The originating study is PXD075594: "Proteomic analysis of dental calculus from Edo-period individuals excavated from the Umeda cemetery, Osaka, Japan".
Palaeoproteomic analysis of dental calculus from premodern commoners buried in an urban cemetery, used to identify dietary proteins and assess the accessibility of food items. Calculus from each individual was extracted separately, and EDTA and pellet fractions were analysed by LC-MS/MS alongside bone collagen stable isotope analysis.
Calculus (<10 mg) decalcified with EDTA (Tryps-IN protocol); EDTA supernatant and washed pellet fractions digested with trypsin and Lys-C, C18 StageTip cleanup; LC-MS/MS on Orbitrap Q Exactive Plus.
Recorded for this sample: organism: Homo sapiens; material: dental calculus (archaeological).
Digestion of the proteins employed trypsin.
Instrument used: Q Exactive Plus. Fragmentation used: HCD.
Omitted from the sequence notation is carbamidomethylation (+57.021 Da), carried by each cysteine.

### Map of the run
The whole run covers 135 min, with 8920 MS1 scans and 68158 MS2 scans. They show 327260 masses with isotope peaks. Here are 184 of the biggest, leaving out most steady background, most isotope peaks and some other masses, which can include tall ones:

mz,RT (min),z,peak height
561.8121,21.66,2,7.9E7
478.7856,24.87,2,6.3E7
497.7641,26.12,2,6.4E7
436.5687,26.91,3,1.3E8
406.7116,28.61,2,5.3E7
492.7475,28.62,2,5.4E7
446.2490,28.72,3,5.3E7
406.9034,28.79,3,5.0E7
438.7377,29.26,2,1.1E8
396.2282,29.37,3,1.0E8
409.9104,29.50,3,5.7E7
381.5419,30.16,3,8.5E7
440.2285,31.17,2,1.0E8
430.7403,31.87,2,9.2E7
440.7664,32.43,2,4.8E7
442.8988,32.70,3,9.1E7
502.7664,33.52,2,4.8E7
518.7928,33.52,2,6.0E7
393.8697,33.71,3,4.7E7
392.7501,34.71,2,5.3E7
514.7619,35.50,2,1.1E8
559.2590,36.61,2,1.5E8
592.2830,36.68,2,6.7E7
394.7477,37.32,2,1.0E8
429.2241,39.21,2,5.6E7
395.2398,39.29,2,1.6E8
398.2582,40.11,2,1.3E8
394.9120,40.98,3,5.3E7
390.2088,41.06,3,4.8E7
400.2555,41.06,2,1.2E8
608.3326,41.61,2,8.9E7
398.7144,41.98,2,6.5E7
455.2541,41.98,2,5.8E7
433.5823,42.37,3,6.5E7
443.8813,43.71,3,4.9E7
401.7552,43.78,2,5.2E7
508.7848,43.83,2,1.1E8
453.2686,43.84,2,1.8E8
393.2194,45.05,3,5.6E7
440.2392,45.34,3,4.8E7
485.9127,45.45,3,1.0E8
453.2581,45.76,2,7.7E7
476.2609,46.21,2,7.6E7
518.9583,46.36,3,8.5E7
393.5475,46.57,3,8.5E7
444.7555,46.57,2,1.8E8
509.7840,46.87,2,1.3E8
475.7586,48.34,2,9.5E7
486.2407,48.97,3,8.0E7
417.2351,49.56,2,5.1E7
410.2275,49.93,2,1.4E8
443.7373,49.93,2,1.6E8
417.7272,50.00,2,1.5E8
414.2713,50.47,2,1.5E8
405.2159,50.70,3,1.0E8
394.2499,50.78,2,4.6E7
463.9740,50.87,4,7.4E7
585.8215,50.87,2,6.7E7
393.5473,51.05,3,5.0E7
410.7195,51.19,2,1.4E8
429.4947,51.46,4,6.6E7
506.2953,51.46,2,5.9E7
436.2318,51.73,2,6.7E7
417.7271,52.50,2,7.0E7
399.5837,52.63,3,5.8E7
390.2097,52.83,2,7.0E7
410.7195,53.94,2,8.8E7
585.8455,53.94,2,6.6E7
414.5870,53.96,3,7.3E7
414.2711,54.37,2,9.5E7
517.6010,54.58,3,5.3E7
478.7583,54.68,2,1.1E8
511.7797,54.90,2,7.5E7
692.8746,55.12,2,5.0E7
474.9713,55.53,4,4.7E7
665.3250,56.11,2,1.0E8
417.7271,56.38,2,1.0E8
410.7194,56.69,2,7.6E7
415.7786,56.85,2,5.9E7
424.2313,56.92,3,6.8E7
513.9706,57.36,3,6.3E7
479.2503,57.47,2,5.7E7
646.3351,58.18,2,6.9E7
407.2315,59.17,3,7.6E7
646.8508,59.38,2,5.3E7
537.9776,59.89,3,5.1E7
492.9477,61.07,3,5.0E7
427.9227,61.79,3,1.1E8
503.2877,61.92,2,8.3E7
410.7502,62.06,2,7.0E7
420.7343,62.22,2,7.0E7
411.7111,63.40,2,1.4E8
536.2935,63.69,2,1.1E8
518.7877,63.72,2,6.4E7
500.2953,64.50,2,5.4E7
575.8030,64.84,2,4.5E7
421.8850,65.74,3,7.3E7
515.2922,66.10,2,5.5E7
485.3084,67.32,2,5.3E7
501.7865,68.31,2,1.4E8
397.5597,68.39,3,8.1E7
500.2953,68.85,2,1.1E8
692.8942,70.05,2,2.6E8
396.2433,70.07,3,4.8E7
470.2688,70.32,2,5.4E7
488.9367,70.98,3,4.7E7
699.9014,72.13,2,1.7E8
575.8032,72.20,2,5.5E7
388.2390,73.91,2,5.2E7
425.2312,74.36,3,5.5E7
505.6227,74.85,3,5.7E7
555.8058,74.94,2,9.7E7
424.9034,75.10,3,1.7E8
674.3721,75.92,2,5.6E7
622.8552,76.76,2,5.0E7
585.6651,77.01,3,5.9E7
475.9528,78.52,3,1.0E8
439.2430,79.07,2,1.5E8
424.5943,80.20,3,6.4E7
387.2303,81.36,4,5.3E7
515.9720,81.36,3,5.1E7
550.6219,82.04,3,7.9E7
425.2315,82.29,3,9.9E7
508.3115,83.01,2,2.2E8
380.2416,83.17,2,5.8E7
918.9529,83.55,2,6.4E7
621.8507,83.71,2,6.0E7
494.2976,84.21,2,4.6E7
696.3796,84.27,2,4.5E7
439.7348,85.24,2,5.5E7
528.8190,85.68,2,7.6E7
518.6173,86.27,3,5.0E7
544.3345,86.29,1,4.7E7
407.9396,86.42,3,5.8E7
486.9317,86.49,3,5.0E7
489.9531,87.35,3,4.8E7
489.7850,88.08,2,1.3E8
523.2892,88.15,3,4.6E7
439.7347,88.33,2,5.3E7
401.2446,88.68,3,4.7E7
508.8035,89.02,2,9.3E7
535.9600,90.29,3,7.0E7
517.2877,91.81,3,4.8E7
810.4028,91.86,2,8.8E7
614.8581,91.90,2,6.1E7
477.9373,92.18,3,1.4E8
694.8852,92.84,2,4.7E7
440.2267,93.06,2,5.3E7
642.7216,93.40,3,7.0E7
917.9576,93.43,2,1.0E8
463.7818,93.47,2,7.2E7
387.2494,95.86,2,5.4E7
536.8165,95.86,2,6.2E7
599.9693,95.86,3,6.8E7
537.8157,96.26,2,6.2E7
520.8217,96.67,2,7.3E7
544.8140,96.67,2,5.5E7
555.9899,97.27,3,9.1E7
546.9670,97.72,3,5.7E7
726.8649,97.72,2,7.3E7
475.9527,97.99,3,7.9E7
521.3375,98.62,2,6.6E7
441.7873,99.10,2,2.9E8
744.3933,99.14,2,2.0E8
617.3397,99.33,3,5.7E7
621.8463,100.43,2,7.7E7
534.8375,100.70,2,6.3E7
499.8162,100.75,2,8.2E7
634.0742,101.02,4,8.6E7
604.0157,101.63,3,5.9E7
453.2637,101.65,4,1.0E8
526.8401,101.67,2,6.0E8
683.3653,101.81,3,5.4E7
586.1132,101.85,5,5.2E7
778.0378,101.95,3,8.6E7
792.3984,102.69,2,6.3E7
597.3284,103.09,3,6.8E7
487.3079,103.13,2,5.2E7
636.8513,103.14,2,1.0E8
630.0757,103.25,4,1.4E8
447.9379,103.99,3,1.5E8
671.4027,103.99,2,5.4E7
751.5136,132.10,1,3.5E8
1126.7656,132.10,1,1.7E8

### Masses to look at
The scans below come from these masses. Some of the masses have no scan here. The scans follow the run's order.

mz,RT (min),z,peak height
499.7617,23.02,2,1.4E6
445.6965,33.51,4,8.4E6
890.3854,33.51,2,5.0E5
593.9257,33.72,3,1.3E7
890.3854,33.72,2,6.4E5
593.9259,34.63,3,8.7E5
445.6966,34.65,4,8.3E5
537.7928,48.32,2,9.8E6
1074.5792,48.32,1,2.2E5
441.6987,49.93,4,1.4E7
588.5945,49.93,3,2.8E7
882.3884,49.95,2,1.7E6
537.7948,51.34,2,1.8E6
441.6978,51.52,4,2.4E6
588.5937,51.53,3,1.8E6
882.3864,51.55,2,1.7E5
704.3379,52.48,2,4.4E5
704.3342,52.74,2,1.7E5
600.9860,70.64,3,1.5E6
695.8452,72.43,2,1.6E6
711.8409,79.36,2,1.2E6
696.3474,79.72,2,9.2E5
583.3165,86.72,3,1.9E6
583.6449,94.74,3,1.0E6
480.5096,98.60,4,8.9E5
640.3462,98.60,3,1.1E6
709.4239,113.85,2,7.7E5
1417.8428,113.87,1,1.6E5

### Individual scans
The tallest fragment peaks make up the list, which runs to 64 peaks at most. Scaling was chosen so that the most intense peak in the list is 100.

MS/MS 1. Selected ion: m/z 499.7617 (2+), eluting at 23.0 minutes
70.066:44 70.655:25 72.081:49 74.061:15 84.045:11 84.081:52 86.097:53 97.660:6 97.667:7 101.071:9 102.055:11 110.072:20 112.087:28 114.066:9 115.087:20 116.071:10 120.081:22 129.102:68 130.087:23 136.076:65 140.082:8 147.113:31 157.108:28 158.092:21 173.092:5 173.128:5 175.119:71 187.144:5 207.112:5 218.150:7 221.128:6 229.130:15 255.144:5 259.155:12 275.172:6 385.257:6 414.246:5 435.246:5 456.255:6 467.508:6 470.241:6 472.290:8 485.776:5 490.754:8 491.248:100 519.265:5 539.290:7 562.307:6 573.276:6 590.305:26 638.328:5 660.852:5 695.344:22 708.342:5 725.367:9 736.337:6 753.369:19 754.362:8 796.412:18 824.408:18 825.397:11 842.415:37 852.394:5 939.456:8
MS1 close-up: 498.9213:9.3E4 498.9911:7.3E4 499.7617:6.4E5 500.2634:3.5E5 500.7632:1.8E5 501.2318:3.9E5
Rank 1: RFGASAYAR [0.99]
Explained peaks: 112.087 -> imm. R-NH3; 120.081 -> imm. F; 136.076 -> imm. Y; 157.108 -> y(1)-H2O; 158.092 -> y(1)-NH3; 175.119 -> y(1); 229.130 -> y(2)-NH3; 490.754 -> p-H2O++; 491.248 -> p-NH3++; 519.265 -> b(5); 562.307 -> a(6); 573.276 -> b(6)-NH3; 590.305 -> b(6); 638.328 -> y(6); 695.344 -> y(7); 725.367 -> a(7); 736.337 -> b(7)-NH3; 753.369 -> b(7); 796.412 -> a(8); 824.408 -> b(8); 825.397 -> y(8)-NH3; 842.415 -> y(8)

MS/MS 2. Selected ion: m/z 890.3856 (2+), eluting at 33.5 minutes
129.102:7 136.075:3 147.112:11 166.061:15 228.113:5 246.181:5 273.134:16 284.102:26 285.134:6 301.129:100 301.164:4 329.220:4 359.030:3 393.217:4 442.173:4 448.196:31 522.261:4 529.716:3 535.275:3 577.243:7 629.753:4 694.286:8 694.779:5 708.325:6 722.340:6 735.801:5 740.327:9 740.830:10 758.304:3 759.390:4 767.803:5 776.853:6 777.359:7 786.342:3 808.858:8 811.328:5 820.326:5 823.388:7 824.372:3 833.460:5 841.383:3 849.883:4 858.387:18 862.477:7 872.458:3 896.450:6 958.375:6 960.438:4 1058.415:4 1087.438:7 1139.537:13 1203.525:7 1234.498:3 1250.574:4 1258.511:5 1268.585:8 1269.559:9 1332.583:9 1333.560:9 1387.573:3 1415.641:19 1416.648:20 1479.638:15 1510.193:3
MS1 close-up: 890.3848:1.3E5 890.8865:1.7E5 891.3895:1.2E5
Rank 1: YHFEGGEHTAEEM[+15.9949]VK [0.99]
Explained peaks: 129.102 -> y(1)-H2O; 136.075 -> imm. Y; 147.112 -> y(1); 246.181 -> y(2); 273.134 -> a(2); 285.134 -> internal-HF; 301.129 -> b(2); 329.220 -> y(3)-CH4SO; 393.217 -> y(3); 448.196 -> b(3); 522.261 -> y(4); 529.716 -> b(9)++; 577.243 -> b(4); 629.753 -> b(11)++; 694.286 -> b(12)++; 708.325 -> y(13)-CH4SO++; 722.340 -> y(6); 740.327 -> y(13)++; 740.830 -> y(13)++ iso1; 759.390 -> y(7)-CH4SO; 767.803 -> b(13)++; 776.853 -> y(14)-CH4SO++; 777.359 -> y(14)-CH4SO++ iso1; 808.858 -> y(14)++; 820.326 -> b(7); 823.388 -> y(7); 858.387 -> p-CH4SO++; 896.450 -> y(8)-CH4SO; 960.438 -> y(8); 1058.415 -> b(9); 1139.537 -> y(11)-CH4SO; 1203.525 -> y(11); 1258.511 -> b(11); 1332.583 -> y(12); 1387.573 -> b(12); 1415.641 -> y(13)-CH4SO; 1416.648 -> y(13)-CH4SO iso1; 1479.638 -> y(13)

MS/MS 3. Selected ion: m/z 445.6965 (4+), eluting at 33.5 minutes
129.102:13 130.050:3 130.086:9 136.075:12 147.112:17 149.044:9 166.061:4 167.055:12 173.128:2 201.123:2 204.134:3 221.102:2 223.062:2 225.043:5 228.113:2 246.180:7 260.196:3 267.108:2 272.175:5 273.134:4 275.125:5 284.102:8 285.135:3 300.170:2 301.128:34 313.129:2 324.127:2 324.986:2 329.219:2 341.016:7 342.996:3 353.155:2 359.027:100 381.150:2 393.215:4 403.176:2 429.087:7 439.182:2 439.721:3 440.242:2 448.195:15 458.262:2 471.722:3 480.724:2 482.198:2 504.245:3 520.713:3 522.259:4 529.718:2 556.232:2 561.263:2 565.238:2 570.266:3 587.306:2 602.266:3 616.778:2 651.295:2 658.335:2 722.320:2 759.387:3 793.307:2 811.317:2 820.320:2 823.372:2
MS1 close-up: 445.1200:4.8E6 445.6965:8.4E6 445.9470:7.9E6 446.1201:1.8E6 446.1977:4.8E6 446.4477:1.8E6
The same neutral mass as scan 2, in a different charge state and at about the same time. Recurring here: scan 2's b(3), b(7), b(9)++, y(1), y(2), y(3), y(4) and y(7).
Rank 1: YHFEGGEHTAEEM[+15.9949]VK [0.99]
Explained peaks: 129.102 -> y(1)-H2O; 130.086 -> y(1)-NH3; 136.075 -> imm. Y; 147.112 -> y(1); 246.180 -> y(2); 273.134 -> a(2); 301.128 -> b(2); 324.127 -> internal-GEH; 329.219 -> y(3)-CH4SO; 353.155 -> y(6)-NH3++; 381.150 -> internal-GGEH; 393.215 -> y(3); 448.195 -> b(3); 458.262 -> y(4)-CH4SO; 471.722 -> y(8)-H2O++; 480.724 -> y(8)++; 504.245 -> y(4)-H2O; 520.713 -> b(9)-H2O++; 522.259 -> y(4); 529.718 -> b(9)++; 556.232 -> b(10)-H2O++; 565.238 -> b(10)++; 570.266 -> y(11)-CH4SO++; 602.266 -> y(11)++; 651.295 -> y(5); 658.335 -> y(6)-CH4SO; 759.387 -> y(7)-CH4SO; 820.320 -> b(7); 823.372 -> y(7)

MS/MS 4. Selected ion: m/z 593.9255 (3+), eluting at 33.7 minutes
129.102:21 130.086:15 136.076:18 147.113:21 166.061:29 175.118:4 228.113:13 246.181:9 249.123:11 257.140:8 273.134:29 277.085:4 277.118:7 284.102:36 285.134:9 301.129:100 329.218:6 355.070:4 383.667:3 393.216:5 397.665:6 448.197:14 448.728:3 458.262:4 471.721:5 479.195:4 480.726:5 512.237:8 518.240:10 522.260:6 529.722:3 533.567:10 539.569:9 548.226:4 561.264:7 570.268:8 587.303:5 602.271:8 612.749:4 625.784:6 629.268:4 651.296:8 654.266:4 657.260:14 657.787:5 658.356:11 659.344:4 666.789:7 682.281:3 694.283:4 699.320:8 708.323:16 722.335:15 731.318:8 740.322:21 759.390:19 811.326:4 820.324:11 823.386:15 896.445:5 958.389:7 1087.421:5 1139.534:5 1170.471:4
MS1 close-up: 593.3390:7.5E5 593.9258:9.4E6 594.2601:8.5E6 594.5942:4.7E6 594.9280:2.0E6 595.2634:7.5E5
The same neutral mass as scan 2, at another charge and at about the same time. The peaks in common include scan 2's b(12)++, y(1), y(2), y(3), y(4), y(6), y(7) and y(13)++.
Rank 1: YHFEGGEHTAEEM[+15.9949]VK [0.99]
Explained peaks: 129.102 -> y(1)-H2O; 130.086 -> y(1)-NH3; 136.076 -> imm. Y; 147.113 -> y(1); 246.181 -> y(2); 249.123 -> internal-FE-CO; 257.140 -> internal-HF-CO; 273.134 -> a(2); 277.085 -> internal-EM[+15.9949]; 277.118 -> internal-FE; 285.134 -> internal-HF; 301.129 -> b(2); 329.218 -> y(3)-CH4SO; 393.216 -> y(3); 448.197 -> b(3); 448.728 -> y(8)-CH4SO++; 458.262 -> y(4)-CH4SO; 471.721 -> y(8)-H2O++; 479.195 -> b(8)++; 480.726 -> y(8)++; 522.260 -> y(4); 529.722 -> b(9)++; 539.569 -> y(14)+++; 570.268 -> y(11)-CH4SO++; 587.303 -> y(5)-CH4SO; 602.271 -> y(11)++; 651.296 -> y(5); 657.787 -> y(12)-H2O++; 666.789 -> y(12)++; 694.283 -> b(12)++; 708.323 -> y(13)-CH4SO++; 722.335 -> y(6); 731.318 -> y(13)-H2O++; 740.322 -> y(13)++; 759.390 -> y(7)-CH4SO; 820.324 -> b(7); 823.386 -> y(7); 896.445 -> y(8)-CH4SO; 1139.534 -> y(11)-CH4SO

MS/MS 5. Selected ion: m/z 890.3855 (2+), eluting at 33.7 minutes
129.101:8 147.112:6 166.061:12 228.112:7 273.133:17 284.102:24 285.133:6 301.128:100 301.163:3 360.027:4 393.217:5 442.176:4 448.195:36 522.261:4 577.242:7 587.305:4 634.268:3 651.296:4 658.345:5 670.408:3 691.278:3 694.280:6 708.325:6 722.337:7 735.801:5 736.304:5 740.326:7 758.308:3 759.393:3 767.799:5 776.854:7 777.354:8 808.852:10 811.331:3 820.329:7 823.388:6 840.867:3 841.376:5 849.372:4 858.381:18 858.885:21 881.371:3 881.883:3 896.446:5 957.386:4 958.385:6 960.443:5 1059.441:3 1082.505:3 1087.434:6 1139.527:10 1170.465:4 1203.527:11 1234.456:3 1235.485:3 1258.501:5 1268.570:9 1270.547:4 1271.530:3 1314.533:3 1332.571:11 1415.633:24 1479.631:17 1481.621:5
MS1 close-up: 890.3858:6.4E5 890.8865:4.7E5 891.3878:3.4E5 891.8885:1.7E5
Same precursor as scan 2 and at about the same time. Recurring here: that scan's y(6), y(7), y(8), y(11), y(12), y(13), y(13)++ and y(14)++.
Rank 1: YHFEGGEHTAEEM[+15.9949]VK [0.99]
Explained peaks: 129.101 -> y(1)-H2O; 147.112 -> y(1); 273.133 -> a(2); 285.133 -> internal-HF; 301.128 -> b(2); 393.217 -> y(3); 448.195 -> b(3); 522.261 -> y(4); 577.242 -> b(4); 587.305 -> y(5)-CH4SO; 634.268 -> b(5); 651.296 -> y(5); 691.278 -> b(6); 694.280 -> b(12)++; 708.325 -> y(13)-CH4SO++; 722.337 -> y(6); 740.326 -> y(13)++; 767.799 -> b(13)++; 776.854 -> y(14)-CH4SO++; 777.354 -> y(14)-CH4SO++ iso1; 808.852 -> y(14)++; 820.329 -> b(7); 823.388 -> y(7); 858.381 -> p-CH4SO++; 858.885 -> p-CH4SO++ iso1; 881.371 -> p-H2O++; 881.883 -> p-NH3++; 896.446 -> y(8)-CH4SO; 957.386 -> b(8); 960.443 -> y(8); 1082.505 -> y(10)-CH4SO; 1139.527 -> y(11)-CH4SO; 1203.527 -> y(11); 1258.501 -> b(11); 1268.570 -> y(12)-CH4SO; 1332.571 -> y(12); 1415.633 -> y(13)-CH4SO; 1479.631 -> y(13)

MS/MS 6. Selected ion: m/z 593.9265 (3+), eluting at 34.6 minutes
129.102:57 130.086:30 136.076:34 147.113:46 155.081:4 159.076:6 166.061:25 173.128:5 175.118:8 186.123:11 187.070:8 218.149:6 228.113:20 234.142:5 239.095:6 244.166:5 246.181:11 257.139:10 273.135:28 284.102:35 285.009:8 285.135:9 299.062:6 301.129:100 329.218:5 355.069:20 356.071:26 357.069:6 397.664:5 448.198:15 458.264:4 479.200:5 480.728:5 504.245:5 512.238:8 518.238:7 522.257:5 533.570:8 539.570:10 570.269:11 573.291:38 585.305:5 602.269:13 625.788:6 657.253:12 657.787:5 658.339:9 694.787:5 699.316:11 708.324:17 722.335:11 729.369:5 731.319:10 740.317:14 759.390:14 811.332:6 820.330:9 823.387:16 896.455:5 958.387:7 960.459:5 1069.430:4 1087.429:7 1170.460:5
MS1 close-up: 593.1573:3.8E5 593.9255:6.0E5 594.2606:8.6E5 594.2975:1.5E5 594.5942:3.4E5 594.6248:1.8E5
Same neutral mass as scan 3, in a different charge state. Recurring here: scan 3's b(3), b(7), y(1), y(2), y(4), y(7), y(8)++ and y(11)++.
Rank 1: YHFEGGEHTAEEM[+15.9949]VK [0.99]
Explained peaks: 129.102 -> y(1)-H2O; 130.086 -> y(1)-NH3; 136.076 -> imm. Y; 147.113 -> y(1); 159.076 -> internal-EG-CO; 187.070 -> internal-EG; 246.181 -> y(2); 257.139 -> internal-HF-CO; 273.135 -> a(2); 285.135 -> internal-HF; 301.129 -> b(2); 329.218 -> y(3)-CH4SO; 448.198 -> b(3); 458.264 -> y(4)-CH4SO; 479.200 -> b(8)++; 480.728 -> y(8)++; 504.245 -> y(4)-H2O; 522.257 -> y(4); 539.570 -> y(14)+++; 570.269 -> y(11)-CH4SO++; 602.269 -> y(11)++; 657.787 -> y(12)-H2O++; 658.339 -> y(6)-CH4SO; 708.324 -> y(13)-CH4SO++; 722.335 -> y(6); 731.319 -> y(13)-H2O++; 740.317 -> y(13)++; 759.390 -> y(7)-CH4SO; 820.330 -> b(7); 823.387 -> y(7); 960.459 -> y(8)

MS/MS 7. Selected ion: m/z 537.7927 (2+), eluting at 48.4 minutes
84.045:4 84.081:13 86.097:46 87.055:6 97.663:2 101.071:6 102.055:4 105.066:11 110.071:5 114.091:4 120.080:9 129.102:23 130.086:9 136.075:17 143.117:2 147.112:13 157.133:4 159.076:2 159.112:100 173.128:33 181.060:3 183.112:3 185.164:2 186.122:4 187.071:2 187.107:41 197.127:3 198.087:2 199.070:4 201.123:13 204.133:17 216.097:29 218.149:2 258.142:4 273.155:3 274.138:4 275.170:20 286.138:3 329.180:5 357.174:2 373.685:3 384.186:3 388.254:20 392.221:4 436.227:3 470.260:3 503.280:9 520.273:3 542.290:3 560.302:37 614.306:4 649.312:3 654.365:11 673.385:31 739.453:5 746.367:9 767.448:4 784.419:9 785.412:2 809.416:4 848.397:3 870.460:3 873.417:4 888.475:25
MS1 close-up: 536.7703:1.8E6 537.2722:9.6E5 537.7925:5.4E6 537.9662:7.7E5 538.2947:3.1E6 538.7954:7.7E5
Rank 1: SVSQLGDLAGK [0.99]
Explained peaks: 84.045 -> imm. Q-NH3; 84.081 -> imm. K-NH3; 86.097 -> imm. L/I; 101.071 -> imm. Q; 129.102 -> y(1)-H2O; 130.086 -> y(1)-NH3; 147.112 -> y(1); 159.112 -> a(2); 186.122 -> y(2)-H2O; 187.107 -> b(2); 198.087 -> internal-SQ-H2O; 204.133 -> y(2); 216.097 -> internal-SQ; 258.142 -> y(3)-NH3; 274.138 -> b(3); 275.170 -> y(3); 286.138 -> internal-LGD; 329.180 -> internal-SQL; 357.174 -> internal-GDLA; 384.186 -> b(4)-H2O; 388.254 -> y(4); 392.221 -> y(8)-H2O++; 436.227 -> y(9)-NH3++; 503.280 -> y(5); 542.290 -> y(6)-H2O; 560.302 -> y(6); 673.385 -> y(7); 784.419 -> y(8)-NH3; 870.460 -> y(9)-H2O; 888.475 -> y(9)

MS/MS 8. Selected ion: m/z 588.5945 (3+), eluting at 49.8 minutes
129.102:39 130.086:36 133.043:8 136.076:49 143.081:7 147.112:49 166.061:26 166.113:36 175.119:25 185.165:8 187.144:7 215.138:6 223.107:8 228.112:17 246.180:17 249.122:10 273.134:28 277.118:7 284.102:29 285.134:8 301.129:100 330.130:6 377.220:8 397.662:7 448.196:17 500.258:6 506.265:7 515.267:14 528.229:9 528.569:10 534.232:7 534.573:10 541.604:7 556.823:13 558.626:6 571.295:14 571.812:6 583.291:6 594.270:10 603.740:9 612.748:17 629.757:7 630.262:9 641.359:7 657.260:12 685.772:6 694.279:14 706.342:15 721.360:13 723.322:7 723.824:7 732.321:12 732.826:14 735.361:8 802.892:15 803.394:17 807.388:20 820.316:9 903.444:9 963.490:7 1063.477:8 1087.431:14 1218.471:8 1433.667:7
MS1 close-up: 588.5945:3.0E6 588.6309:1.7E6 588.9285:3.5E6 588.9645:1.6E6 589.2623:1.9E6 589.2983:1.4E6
Relative to scan 4, the neutral mass is about 15.99 Da lighter. Recurring here: that scan's b(2), b(3), b(7), b(12)++, y(1) and y(2). Moved by the same mass, divided by the ion's charge: that scan's y(3) to 377.220, y(4) to 506.265, y(6) to 706.342, y(7) to 807.388, y(11)++ to 594.270.
Rank 1: YHFEGGEHTAEEMVK [0.99]
Explained peaks: 129.102 -> y(1)-H2O; 130.086 -> y(1)-NH3; 136.076 -> imm. Y; 147.112 -> y(1); 246.180 -> y(2); 249.122 -> internal-FE-CO; 273.134 -> a(2); 277.118 -> internal-FE; 285.134 -> internal-HF; 301.129 -> b(2); 330.130 -> internal-AEE; 377.220 -> y(3); 448.196 -> b(3); 506.265 -> y(4); 594.270 -> y(11)++; 629.757 -> b(11)++; 630.262 -> b(11)++ iso1; 694.279 -> b(12)++; 706.342 -> y(6); 723.322 -> y(13)-H2O++; 723.824 -> y(13)-H2O++ iso1; 732.321 -> y(13)++; 732.826 -> y(13)++ iso1; 807.388 -> y(7); 820.316 -> b(7)

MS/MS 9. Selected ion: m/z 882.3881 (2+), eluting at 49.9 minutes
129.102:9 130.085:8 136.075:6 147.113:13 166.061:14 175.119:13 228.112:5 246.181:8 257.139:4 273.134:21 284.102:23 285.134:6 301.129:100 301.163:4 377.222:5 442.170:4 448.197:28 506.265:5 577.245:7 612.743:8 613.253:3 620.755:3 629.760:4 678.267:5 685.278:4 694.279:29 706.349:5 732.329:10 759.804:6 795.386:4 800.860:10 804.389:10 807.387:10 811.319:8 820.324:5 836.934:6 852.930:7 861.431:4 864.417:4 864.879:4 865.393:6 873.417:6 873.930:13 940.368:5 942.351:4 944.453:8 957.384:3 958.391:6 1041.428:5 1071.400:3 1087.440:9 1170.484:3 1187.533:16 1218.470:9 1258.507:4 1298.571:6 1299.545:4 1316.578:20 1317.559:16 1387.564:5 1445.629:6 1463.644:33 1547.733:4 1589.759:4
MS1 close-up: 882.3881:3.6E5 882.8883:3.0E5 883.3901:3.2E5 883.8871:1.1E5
Same neutral mass as scan 8, in a different charge state and at about the same time. The peaks in common include that scan's b(12)++, y(1), y(2), y(3), y(4), y(6), y(7) and y(13)++.
Rank 1: YHFEGGEHTAEEMVK [0.99]
Explained peaks: 129.102 -> y(1)-H2O; 130.085 -> y(1)-NH3; 136.075 -> imm. Y; 147.113 -> y(1); 246.181 -> y(2); 257.139 -> internal-HF-CO; 273.134 -> a(2); 285.134 -> internal-HF; 301.129 -> b(2); 377.222 -> y(3); 448.197 -> b(3); 506.265 -> y(4); 577.245 -> b(4); 620.755 -> b(11)-H2O++; 629.760 -> b(11)++; 685.278 -> b(12)-H2O++; 694.279 -> b(12)++; 706.349 -> y(6); 732.329 -> y(13)++; 759.804 -> b(13)++; 800.860 -> y(14)++; 807.387 -> y(7); 820.324 -> b(7); 944.453 -> y(8); 957.384 -> b(8); 1187.533 -> y(11); 1258.507 -> b(11); 1298.571 -> y(12)-H2O; 1299.545 -> y(12)-NH3; 1316.578 -> y(12); 1387.564 -> b(12); 1445.629 -> y(13)-H2O; 1463.644 -> y(13)

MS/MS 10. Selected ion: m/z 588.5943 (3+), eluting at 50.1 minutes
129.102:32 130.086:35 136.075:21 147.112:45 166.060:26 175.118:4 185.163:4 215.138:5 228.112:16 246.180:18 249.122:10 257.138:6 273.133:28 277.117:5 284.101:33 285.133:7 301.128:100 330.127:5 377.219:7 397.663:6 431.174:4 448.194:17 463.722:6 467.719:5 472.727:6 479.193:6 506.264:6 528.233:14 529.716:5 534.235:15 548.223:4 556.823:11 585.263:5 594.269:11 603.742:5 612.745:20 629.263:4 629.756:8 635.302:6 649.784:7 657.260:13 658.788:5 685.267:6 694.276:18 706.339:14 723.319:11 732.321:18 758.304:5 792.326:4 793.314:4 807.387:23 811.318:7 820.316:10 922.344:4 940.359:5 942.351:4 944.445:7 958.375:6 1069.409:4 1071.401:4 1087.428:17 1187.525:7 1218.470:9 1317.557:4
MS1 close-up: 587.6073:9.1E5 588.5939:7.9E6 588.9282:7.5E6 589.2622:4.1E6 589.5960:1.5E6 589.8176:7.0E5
Same neutral mass as scan 9, in a different charge state and at about the same time. Shared peaks include scan 9's y(2), y(3), y(4), y(6), y(7), y(8), y(11) and y(13)++.
Rank 1: YHFEGGEHTAEEMVK [0.99]
Explained peaks: 129.102 -> y(1)-H2O; 130.086 -> y(1)-NH3; 136.075 -> imm. Y; 147.112 -> y(1); 246.180 -> y(2); 249.122 -> internal-FE-CO; 257.138 -> internal-HF-CO; 273.133 -> a(2); 277.117 -> internal-FE; 285.133 -> internal-HF; 301.128 -> b(2); 330.127 -> internal-AEE; 377.219 -> y(3); 431.174 -> internal-TAEE; 448.194 -> b(3); 463.722 -> y(8)-H2O++; 472.727 -> y(8)++; 479.193 -> b(8)++; 506.264 -> y(4); 529.716 -> b(9)++; 534.235 -> y(14)+++; 585.263 -> y(11)-H2O++; 594.269 -> y(11)++; 629.756 -> b(11)++; 635.302 -> y(5); 649.784 -> y(12)-H2O++; 658.788 -> y(12)++; 685.267 -> b(12)-H2O++; 694.276 -> b(12)++; 706.339 -> y(6); 723.319 -> y(13)-H2O++; 732.321 -> y(13)++; 792.326 -> a(7); 807.387 -> y(7); 820.316 -> b(7); 944.445 -> y(8); 1187.525 -> y(11)

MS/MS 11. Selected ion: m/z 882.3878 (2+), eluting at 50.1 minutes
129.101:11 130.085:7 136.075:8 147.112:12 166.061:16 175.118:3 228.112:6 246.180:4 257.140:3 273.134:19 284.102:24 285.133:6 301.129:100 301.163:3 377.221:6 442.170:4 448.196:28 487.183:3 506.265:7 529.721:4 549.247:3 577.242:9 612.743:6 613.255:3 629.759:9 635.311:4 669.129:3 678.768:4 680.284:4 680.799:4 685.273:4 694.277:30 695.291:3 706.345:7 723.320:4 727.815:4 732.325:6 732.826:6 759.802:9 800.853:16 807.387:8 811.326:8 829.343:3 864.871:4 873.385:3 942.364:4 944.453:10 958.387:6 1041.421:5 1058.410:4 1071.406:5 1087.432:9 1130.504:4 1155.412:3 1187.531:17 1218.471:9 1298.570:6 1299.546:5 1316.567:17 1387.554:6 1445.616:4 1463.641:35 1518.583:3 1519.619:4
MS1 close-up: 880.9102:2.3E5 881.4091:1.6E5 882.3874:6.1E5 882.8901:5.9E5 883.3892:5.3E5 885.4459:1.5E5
Same neutral mass as scan 10, at another charge and at about the same time. The peaks in common include that scan's y(3), y(4), y(5), y(6), y(7), y(8), y(11) and y(13)++.
Rank 1: YHFEGGEHTAEEMVK [0.99]
Explained peaks: 129.101 -> y(1)-H2O; 130.085 -> y(1)-NH3; 136.075 -> imm. Y; 147.112 -> y(1); 246.180 -> y(2); 257.140 -> internal-HF-CO; 273.134 -> a(2); 285.133 -> internal-HF; 301.129 -> b(2); 377.221 -> y(3); 448.196 -> b(3); 506.265 -> y(4); 529.721 -> b(9)++; 549.247 -> a(4); 577.242 -> b(4); 629.759 -> b(11)++; 635.311 -> y(5); 685.273 -> b(12)-H2O++; 694.277 -> b(12)++; 706.345 -> y(6); 723.320 -> y(13)-H2O++; 732.325 -> y(13)++; 732.826 -> y(13)++ iso1; 759.802 -> b(13)++; 800.853 -> y(14)++; 807.387 -> y(7); 873.385 -> p-H2O++; 944.453 -> y(8); 1130.504 -> y(10); 1187.531 -> y(11); 1298.570 -> y(12)-H2O; 1299.546 -> y(12)-NH3; 1316.567 -> y(12); 1387.554 -> b(12); 1445.616 -> y(13)-H2O; 1463.641 -> y(13); 1518.583 -> b(13)

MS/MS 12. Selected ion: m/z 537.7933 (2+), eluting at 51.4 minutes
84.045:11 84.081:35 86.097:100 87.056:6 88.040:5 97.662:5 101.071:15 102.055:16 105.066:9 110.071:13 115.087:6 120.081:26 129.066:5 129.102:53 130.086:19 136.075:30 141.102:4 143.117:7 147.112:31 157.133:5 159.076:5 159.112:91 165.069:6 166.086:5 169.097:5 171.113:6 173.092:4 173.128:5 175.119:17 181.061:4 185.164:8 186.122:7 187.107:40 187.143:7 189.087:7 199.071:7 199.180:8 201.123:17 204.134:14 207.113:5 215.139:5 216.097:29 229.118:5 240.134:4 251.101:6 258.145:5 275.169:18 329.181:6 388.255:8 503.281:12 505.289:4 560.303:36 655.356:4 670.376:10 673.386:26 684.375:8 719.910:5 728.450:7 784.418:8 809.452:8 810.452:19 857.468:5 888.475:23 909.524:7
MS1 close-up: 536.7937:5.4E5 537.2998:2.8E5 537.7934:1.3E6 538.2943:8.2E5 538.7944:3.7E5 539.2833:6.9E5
The same precursor as scan 7, but 3 min later. Shared peaks include scan 7's y(1), y(2), y(3), y(4), y(5), y(6), y(7) and y(9).
Rank 1: SVSQLGDLAGK [0.99]
Explained peaks: 84.045 -> imm. Q-NH3; 84.081 -> imm. K-NH3; 86.097 -> imm. L/I; 88.040 -> imm. D; 101.071 -> imm. Q; 129.066 -> internal-AG; 129.102 -> y(1)-H2O; 130.086 -> y(1)-NH3; 143.117 -> internal-LG-CO; 147.112 -> y(1); 159.112 -> a(2); 169.097 -> b(2)-H2O; 171.113 -> internal-LG; 186.122 -> y(2)-H2O; 187.107 -> b(2); 201.123 -> internal-DL-CO; 204.134 -> y(2); 216.097 -> internal-SQ; 229.118 -> internal-DL; 258.145 -> y(3)-NH3; 275.169 -> y(3); 329.181 -> internal-SQL; 388.255 -> y(4); 503.281 -> y(5); 560.303 -> y(6); 673.386 -> y(7); 784.418 -> y(8)-NH3; 888.475 -> y(9)

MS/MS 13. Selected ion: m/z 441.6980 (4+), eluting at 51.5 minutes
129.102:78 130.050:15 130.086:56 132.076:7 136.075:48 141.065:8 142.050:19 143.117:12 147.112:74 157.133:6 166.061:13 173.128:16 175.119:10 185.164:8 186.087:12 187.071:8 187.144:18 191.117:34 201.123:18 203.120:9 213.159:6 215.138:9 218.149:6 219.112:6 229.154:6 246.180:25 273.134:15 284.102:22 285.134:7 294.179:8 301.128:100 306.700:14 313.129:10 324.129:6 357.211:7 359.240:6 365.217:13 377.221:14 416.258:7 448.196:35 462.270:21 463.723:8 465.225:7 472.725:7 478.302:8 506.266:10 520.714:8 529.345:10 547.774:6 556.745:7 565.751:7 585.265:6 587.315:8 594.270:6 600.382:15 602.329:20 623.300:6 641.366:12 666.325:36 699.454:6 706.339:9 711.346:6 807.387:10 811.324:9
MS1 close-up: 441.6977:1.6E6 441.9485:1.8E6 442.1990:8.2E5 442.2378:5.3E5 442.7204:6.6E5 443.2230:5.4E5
The same neutral mass as scan 8, in a different charge state, but 2 min later. Shared peaks include scan 8's b(3), y(1), y(2), y(3), y(4), y(6), y(7) and y(11)++.
Rank 1: YHFEGGEHTAEEMVK [0.99]
Explained peaks: 129.102 -> y(1)-H2O; 130.086 -> y(1)-NH3; 136.075 -> imm. Y; 147.112 -> y(1); 187.071 -> internal-EG; 229.154 -> y(2)-NH3; 246.180 -> y(2); 273.134 -> a(2); 285.134 -> internal-HF; 301.128 -> b(2); 324.129 -> internal-GEH; 377.221 -> y(3); 448.196 -> b(3); 463.723 -> y(8)-H2O++; 472.725 -> y(8)++; 506.266 -> y(4); 520.714 -> b(9)-H2O++; 585.265 -> y(11)-H2O++; 594.270 -> y(11)++; 706.339 -> y(6); 807.387 -> y(7)

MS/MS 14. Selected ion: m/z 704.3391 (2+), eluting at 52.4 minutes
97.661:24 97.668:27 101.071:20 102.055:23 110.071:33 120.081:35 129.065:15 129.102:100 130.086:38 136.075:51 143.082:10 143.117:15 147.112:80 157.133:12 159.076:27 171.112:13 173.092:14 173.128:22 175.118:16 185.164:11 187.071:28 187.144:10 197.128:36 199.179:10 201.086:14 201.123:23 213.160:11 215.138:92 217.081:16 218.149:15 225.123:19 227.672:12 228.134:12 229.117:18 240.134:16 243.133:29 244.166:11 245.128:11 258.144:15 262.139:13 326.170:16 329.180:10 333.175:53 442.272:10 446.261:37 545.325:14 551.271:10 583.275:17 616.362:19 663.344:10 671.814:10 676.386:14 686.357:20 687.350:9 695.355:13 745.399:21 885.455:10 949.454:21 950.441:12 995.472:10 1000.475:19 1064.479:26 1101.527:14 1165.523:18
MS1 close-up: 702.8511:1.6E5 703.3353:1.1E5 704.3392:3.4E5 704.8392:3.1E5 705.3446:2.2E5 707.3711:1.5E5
Rank 1: ELTDGM[+15.9949]Q[+0.9840]AVIGEK [0.99]
Explained peaks: 102.055 -> a(1); 129.102 -> y(1)-H2O; 130.086 -> y(1)-NH3; 147.112 -> y(1); 215.138 -> a(2); 225.123 -> b(2)-H2O; 243.133 -> b(2); 258.144 -> y(2)-H2O; 326.170 -> b(3)-H2O; 333.175 -> y(3); 446.261 -> y(4); 545.325 -> y(5); 551.271 -> y(11)-CH4SO++; 583.275 -> y(11)++; 616.362 -> y(6); 745.399 -> y(7); 885.455 -> y(9)-CH4SO; 949.454 -> y(9); 1064.479 -> y(10); 1101.527 -> y(11)-CH4SO; 1165.523 -> y(11)

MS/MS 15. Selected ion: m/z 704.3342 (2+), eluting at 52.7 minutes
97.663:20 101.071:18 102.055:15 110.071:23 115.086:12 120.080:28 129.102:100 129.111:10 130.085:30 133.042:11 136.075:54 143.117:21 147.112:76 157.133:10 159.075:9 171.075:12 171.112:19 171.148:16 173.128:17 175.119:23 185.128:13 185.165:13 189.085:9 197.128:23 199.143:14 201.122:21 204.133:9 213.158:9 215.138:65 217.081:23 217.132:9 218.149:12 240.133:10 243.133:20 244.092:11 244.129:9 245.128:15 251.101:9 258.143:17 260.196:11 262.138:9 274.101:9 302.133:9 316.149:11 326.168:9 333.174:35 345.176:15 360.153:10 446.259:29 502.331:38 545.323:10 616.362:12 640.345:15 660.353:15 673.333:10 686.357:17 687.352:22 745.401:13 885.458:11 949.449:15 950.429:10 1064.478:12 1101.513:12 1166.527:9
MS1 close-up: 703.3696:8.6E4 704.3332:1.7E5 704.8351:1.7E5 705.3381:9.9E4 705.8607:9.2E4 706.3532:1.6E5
Same precursor as scan 14 and at about the same time. The peaks in common include that scan's y(1), y(3), y(4), y(5), y(6), y(7), y(9) and y(10).
Rank 1: ELTDGM[+15.9949]Q[+0.9840]AVIGEK [0.99]
Explained peaks: 102.055 -> a(1); 129.102 -> y(1)-H2O; 130.085 -> y(1)-NH3; 147.112 -> y(1); 215.138 -> a(2); 243.133 -> b(2); 258.143 -> y(2)-H2O; 274.101 -> internal-TDG; 316.149 -> y(3)-NH3; 326.168 -> b(3)-H2O; 333.174 -> y(3); 446.259 -> y(4); 545.323 -> y(5); 616.362 -> y(6); 745.401 -> y(7); 885.458 -> y(9)-CH4SO; 949.449 -> y(9); 1064.478 -> y(10)

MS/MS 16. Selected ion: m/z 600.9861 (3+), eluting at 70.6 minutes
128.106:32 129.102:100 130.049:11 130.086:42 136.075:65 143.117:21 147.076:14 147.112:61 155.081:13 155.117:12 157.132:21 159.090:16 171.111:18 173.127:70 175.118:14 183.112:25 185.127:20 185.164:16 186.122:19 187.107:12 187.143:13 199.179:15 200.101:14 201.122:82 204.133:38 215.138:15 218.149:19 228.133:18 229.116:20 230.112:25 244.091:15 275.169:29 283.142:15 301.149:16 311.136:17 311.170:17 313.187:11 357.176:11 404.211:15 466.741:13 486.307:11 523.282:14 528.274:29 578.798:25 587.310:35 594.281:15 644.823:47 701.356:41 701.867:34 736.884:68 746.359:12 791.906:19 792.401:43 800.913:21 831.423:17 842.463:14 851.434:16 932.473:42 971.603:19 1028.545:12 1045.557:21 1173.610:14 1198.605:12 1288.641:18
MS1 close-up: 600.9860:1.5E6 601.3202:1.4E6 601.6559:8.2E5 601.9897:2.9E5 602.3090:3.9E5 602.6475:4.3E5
Rank 1: VTQALDQLTGRVDEAGK [0.99]
Explained peaks: 129.102 -> y(1)-H2O; 130.086 -> y(1)-NH3; 147.112 -> y(1); 157.132 -> internal-AL-CO; 173.127 -> a(2); 183.112 -> b(2)-H2O; 185.127 -> internal-AL; 186.122 -> y(2)-H2O; 187.107 -> y(2)-NH3; 187.143 -> internal-LT-CO; 200.101 -> internal-QA; 201.122 -> b(2); 204.133 -> y(2); 215.138 -> internal-LT; 229.116 -> internal-LD; 230.112 -> internal-TQ; 244.091 -> internal-DQ; 275.169 -> y(3); 301.149 -> internal-TQA; 311.170 -> b(3)-H2O; 313.187 -> internal-QAL; 357.176 -> internal-LDQ; 404.211 -> y(4); 466.741 -> y(9)++; 523.282 -> y(10)++; 578.798 -> y(11)-NH3++; 587.310 -> y(11)++; 644.823 -> y(12)++; 736.884 -> y(14)++; 791.906 -> y(15)-H2O++; 792.401 -> y(15)-NH3++; 800.913 -> y(15)++; 831.423 -> y(8); 851.434 -> y(16)++; 932.473 -> y(9); 1045.557 -> y(10); 1173.610 -> y(11); 1288.641 -> y(12)

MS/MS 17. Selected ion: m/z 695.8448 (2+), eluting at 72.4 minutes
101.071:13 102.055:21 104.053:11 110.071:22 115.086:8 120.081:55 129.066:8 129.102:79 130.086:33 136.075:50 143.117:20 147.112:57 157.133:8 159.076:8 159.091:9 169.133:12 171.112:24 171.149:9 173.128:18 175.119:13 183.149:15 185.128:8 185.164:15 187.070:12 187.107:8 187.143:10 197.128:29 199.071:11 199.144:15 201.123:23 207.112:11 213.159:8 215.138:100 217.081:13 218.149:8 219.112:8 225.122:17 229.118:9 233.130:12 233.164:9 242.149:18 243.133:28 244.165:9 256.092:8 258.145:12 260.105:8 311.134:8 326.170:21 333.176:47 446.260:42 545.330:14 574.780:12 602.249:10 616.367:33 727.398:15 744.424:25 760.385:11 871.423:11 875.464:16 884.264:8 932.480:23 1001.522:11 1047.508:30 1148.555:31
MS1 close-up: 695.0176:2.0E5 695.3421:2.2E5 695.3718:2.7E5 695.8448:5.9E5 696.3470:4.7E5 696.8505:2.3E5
Relative to scan 15, the neutral mass is about 16.98 Da lighter. The peaks in common include that scan's b(2), y(1), y(3), y(4), y(5) and y(6). Shifted by that mass: that scan's y(9) to 932.480, y(10) to 1047.508.
Rank 1: ELTDGMQAVIGEK [0.99]
Explained peaks: 101.071 -> imm. Q; 102.055 -> a(1); 104.053 -> imm. M; 129.102 -> y(1)-H2O; 130.086 -> y(1)-NH3; 143.117 -> internal-AV-CO; 147.112 -> y(1); 159.076 -> internal-GE-CO; 171.112 -> internal-AV; 185.164 -> internal-VI-CO; 187.070 -> internal-GE; 199.071 -> internal-TD-H2O; 213.159 -> internal-VI; 215.138 -> a(2); 217.081 -> internal-TD; 225.122 -> b(2)-H2O; 243.133 -> b(2); 258.145 -> y(2)-H2O; 260.105 -> internal-MQ; 326.170 -> b(3)-H2O; 333.176 -> y(3); 446.260 -> y(4); 545.330 -> y(5); 574.780 -> y(11)++; 616.367 -> y(6); 727.398 -> y(7)-NH3; 744.424 -> y(7); 875.464 -> y(8); 932.480 -> y(9); 1047.508 -> y(10); 1148.555 -> y(11)

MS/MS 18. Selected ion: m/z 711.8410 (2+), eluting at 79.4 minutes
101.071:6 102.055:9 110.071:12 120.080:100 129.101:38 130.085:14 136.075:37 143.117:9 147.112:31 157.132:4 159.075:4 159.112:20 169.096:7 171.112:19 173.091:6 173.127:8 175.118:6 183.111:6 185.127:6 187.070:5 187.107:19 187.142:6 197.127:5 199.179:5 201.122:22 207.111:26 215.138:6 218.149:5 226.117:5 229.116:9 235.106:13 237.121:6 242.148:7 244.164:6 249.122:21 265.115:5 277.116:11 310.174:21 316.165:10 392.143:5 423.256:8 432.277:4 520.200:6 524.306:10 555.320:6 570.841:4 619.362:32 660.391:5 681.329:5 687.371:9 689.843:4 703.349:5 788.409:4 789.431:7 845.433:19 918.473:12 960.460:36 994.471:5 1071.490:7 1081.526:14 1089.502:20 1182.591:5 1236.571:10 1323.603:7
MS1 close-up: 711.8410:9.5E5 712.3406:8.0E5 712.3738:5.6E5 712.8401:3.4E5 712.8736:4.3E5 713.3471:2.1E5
Rank 1: VSFEDGTYTIYK [0.99]
Explained peaks: 102.055 -> imm. E; 120.080 -> imm. F; 129.101 -> y(1)-H2O; 130.085 -> y(1)-NH3; 136.075 -> imm. Y; 147.112 -> y(1); 159.075 -> internal-GT; 159.112 -> a(2); 169.096 -> b(2)-H2O; 187.107 -> b(2); 187.142 -> internal-TI-CO; 197.127 -> internal-TI-H2O; 207.111 -> internal-SF-CO; 215.138 -> internal-TI; 235.106 -> internal-SF; 237.121 -> internal-TY-CO; 249.122 -> internal-FE-CO; 265.115 -> internal-TY; 277.116 -> internal-FE; 310.174 -> y(2); 316.165 -> b(3)-H2O; 392.143 -> internal-FED; 423.256 -> y(3); 524.306 -> y(4); 687.371 -> y(5); 788.409 -> y(6); 845.433 -> y(7); 960.460 -> y(8); 1071.490 -> y(9)-H2O; 1089.502 -> y(9); 1236.571 -> y(10); 1323.603 -> y(11)

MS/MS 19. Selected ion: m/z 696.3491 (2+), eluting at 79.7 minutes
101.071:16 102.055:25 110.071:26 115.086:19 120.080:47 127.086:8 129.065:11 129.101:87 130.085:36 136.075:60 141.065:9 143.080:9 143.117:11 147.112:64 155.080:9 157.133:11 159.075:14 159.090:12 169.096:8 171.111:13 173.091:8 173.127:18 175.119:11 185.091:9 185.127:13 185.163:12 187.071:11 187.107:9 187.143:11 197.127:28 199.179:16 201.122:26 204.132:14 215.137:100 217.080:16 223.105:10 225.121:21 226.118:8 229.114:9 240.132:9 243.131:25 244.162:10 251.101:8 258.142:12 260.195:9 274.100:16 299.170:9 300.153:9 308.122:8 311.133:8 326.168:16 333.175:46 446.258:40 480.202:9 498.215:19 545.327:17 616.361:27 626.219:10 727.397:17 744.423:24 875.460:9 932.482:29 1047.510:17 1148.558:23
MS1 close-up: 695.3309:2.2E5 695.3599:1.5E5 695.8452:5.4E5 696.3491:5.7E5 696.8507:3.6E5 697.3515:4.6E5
Rank 1: ELTDGMQAVIGEK isolated at M+1 [0.99]
Explained peaks: 101.071 -> imm. Q; 102.055 -> a(1); 129.101 -> y(1)-H2O; 130.085 -> y(1)-NH3; 143.117 -> internal-AV-CO; 147.112 -> y(1); 159.075 -> internal-GE-CO; 171.111 -> internal-AV; 187.071 -> internal-GE; 215.137 -> a(2); 217.080 -> internal-TD; 225.121 -> b(2)-H2O; 243.131 -> b(2); 258.142 -> y(2)-H2O; 274.100 -> internal-TDG; 299.170 -> internal-QAV; 300.153 -> internal-IGE; 326.168 -> b(3)-H2O; 333.175 -> y(3); 446.258 -> y(4); 498.215 -> b(5)-H2O; 545.327 -> y(5); 616.361 -> y(6); 727.397 -> y(7)-NH3; 744.423 -> y(7); 875.460 -> y(8); 932.482 -> y(9); 1047.510 -> y(10); 1148.558 -> y(11)

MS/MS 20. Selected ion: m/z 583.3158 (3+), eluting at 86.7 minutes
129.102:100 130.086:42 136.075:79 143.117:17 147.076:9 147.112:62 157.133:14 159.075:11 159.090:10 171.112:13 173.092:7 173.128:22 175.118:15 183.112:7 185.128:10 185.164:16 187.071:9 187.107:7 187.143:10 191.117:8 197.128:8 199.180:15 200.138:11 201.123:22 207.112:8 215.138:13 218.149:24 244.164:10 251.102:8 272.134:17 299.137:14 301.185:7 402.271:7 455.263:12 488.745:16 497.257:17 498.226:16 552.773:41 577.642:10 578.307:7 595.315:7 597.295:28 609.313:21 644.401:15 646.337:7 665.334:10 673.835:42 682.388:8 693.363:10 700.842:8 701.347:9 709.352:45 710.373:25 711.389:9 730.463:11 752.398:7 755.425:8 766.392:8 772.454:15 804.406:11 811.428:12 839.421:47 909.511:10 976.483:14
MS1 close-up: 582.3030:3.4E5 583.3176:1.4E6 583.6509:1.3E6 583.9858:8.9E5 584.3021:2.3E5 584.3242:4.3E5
Rank 1: RDPEVLEHQLEALAK [0.99]
Explained peaks: 129.102 -> y(1)-H2O; 130.086 -> y(1)-NH3; 147.112 -> y(1); 157.133 -> internal-AL-CO; 185.128 -> internal-AL; 200.138 -> y(2)-H2O; 201.123 -> y(2)-NH3; 218.149 -> y(2); 272.134 -> b(2); 402.271 -> y(4); 455.263 -> y(8)++; 488.745 -> b(8)++; 498.226 -> b(4); 552.773 -> b(9)++; 577.642 -> p-NH3+++; 597.295 -> b(5); 609.313 -> b(10)++; 644.401 -> y(6); 673.835 -> b(11)++; 682.388 -> a(6); 700.842 -> b(12)-NH3++; 701.347 -> b(12)-NH3++ iso1; 709.352 -> b(12)++; 710.373 -> b(6); 755.425 -> y(7)-NH3; 772.454 -> y(7); 811.428 -> a(7); 839.421 -> b(7); 909.511 -> y(8); 976.483 -> b(8)

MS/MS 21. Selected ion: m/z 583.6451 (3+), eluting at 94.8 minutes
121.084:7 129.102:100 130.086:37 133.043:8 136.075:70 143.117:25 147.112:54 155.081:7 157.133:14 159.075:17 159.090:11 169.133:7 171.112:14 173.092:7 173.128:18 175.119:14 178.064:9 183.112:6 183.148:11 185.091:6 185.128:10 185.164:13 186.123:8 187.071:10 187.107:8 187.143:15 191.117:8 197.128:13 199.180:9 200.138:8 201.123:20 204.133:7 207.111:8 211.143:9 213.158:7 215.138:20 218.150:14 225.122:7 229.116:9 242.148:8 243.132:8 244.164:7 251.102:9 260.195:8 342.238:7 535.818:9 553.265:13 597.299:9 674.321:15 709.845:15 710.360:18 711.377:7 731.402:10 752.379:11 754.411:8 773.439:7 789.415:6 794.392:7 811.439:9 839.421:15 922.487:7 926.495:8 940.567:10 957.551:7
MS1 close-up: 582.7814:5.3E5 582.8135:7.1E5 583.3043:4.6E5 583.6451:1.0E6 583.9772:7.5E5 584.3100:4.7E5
Relative to scan 20, this peptide measures about 0.99 Da heavier. Recurring here: that scan's b(5), b(7), y(1) and y(2). Shifted by that mass, divided by the ion's charge: scan 20's b(9)++ to 553.265, b(11)++ to 674.321, b(12)++ to 709.845, y(7) to 773.439.
Rank 1: RDPEVLEHQ[+0.9840]LEALAK [0.99]
Explained peaks: 129.102 -> y(1)-H2O; 130.086 -> y(1)-NH3; 147.112 -> y(1); 200.138 -> y(2)-H2O; 201.123 -> y(2)-NH3; 218.150 -> y(2); 553.265 -> b(9)++; 597.299 -> b(5); 674.321 -> b(11)++; 709.845 -> b(12)++; 773.439 -> y(7); 839.421 -> b(7)

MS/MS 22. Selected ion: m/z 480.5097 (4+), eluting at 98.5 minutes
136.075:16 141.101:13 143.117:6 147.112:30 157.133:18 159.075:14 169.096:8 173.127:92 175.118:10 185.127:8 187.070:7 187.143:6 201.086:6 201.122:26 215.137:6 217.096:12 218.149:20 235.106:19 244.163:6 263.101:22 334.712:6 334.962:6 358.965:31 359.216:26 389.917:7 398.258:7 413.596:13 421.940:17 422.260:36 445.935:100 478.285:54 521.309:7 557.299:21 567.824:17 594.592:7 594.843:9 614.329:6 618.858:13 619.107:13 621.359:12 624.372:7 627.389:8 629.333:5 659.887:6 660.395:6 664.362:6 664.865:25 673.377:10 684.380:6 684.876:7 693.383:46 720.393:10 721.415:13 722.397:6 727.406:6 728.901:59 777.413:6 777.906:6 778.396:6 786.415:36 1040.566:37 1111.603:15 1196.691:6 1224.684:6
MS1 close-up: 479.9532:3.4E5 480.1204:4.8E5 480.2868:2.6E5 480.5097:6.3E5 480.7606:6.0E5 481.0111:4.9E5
Rank 1: SLFDAGSAERVIAARMPK [0.99]
Explained peaks: 147.112 -> y(1); 173.127 -> a(2); 201.122 -> b(2); 244.163 -> y(2); 621.359 -> y(11)++; 673.377 -> y(6); 684.380 -> y(13)-H2O++; 684.876 -> y(13)-NH3++; 693.383 -> y(13)++; 720.393 -> y(14)-NH3++; 728.901 -> y(14)++; 777.413 -> y(15)-H2O++; 777.906 -> y(15)-NH3++; 786.415 -> y(15)++; 1224.684 -> y(11)-NH3

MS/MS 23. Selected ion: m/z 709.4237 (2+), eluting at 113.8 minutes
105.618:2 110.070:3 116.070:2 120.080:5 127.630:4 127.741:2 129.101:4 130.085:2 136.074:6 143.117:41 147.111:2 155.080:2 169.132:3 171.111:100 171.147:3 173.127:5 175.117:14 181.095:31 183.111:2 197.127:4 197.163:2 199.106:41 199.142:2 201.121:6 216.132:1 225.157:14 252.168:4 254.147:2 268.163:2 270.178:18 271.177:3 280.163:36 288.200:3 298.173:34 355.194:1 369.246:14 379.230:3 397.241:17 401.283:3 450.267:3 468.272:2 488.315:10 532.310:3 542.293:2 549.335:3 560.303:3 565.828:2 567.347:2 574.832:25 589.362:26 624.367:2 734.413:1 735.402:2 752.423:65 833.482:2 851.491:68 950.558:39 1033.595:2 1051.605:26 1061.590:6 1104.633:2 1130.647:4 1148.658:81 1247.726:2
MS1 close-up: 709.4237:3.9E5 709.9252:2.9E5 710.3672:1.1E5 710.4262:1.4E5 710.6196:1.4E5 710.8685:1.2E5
Rank 1: GIVPTVVYTSLLR [0.99]
Explained peaks: 136.074 -> imm. Y; 143.117 -> a(2); 169.132 -> internal-VP-CO; 171.111 -> b(2); 171.147 -> internal-VV-CO; 173.127 -> internal-TV-CO; 175.117 -> y(1); 181.095 -> internal-PT-H2O; 183.111 -> internal-TV-H2O; 197.127 -> internal-VP; 199.106 -> internal-PT; 199.142 -> internal-VV; 201.121 -> internal-TV; 252.168 -> b(3)-H2O; 270.178 -> b(3); 271.177 -> y(2)-NH3; 280.163 -> internal-VPT-H2O; 288.200 -> y(2); 298.173 -> internal-VPT; 397.241 -> internal-VPTV; 401.283 -> y(3); 450.267 -> b(5)-H2O; 488.315 -> y(4); 549.335 -> b(6)-H2O; 560.303 -> internal-PTVVY; 565.828 -> y(10)-H2O++; 567.347 -> b(6); 574.832 -> y(10)++; 589.362 -> y(5); 624.367 -> y(11)++; 734.413 -> y(6)-H2O; 735.402 -> y(6)-NH3; 752.423 -> y(6); 833.482 -> y(7)-H2O; 851.491 -> y(7); 950.558 -> y(8); 1033.595 -> y(9)-H2O; 1051.605 -> y(9); 1148.658 -> y(10); 1247.726 -> y(11)

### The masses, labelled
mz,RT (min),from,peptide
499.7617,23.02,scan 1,RFGASAYAR
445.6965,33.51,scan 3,YHFEGGEHTAEEM[+15.9949]VK
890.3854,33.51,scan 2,YHFEGGEHTAEEM[+15.9949]VK
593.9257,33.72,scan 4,YHFEGGEHTAEEM[+15.9949]VK
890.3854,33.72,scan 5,YHFEGGEHTAEEM[+15.9949]VK
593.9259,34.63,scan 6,YHFEGGEHTAEEM[+15.9949]VK
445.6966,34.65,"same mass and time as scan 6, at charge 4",YHFEGGEHTAEEM[+15.9949]VK
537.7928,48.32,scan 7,SVSQLGDLAGK
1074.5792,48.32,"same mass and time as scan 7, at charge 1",SVSQLGDLAGK
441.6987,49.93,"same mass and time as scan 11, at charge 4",YHFEGGEHTAEEMVK
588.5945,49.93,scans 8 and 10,YHFEGGEHTAEEMVK
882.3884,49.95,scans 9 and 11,YHFEGGEHTAEEMVK
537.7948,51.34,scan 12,SVSQLGDLAGK
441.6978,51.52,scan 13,YHFEGGEHTAEEMVK
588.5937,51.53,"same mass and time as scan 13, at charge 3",YHFEGGEHTAEEMVK
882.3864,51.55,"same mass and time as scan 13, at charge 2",YHFEGGEHTAEEMVK
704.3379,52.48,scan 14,ELTDGM[+15.9949]Q[+0.9840]AVIGEK
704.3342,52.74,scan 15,ELTDGM[+15.9949]Q[+0.9840]AVIGEK
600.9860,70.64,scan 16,VTQALDQLTGRVDEAGK
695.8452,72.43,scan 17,ELTDGMQAVIGEK
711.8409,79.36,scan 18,VSFEDGTYTIYK
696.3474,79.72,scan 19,ELTDGMQAVIGEK isolated at M+1
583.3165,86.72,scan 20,RDPEVLEHQLEALAK
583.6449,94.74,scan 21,RDPEVLEHQ[+0.9840]LEALAK
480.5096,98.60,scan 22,SLFDAGSAERVIAARMPK
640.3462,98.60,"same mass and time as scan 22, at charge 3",SLFDAGSAERVIAARMPK
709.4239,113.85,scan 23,GIVPTVVYTSLLR
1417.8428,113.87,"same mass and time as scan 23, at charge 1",GIVPTVVYTSLLR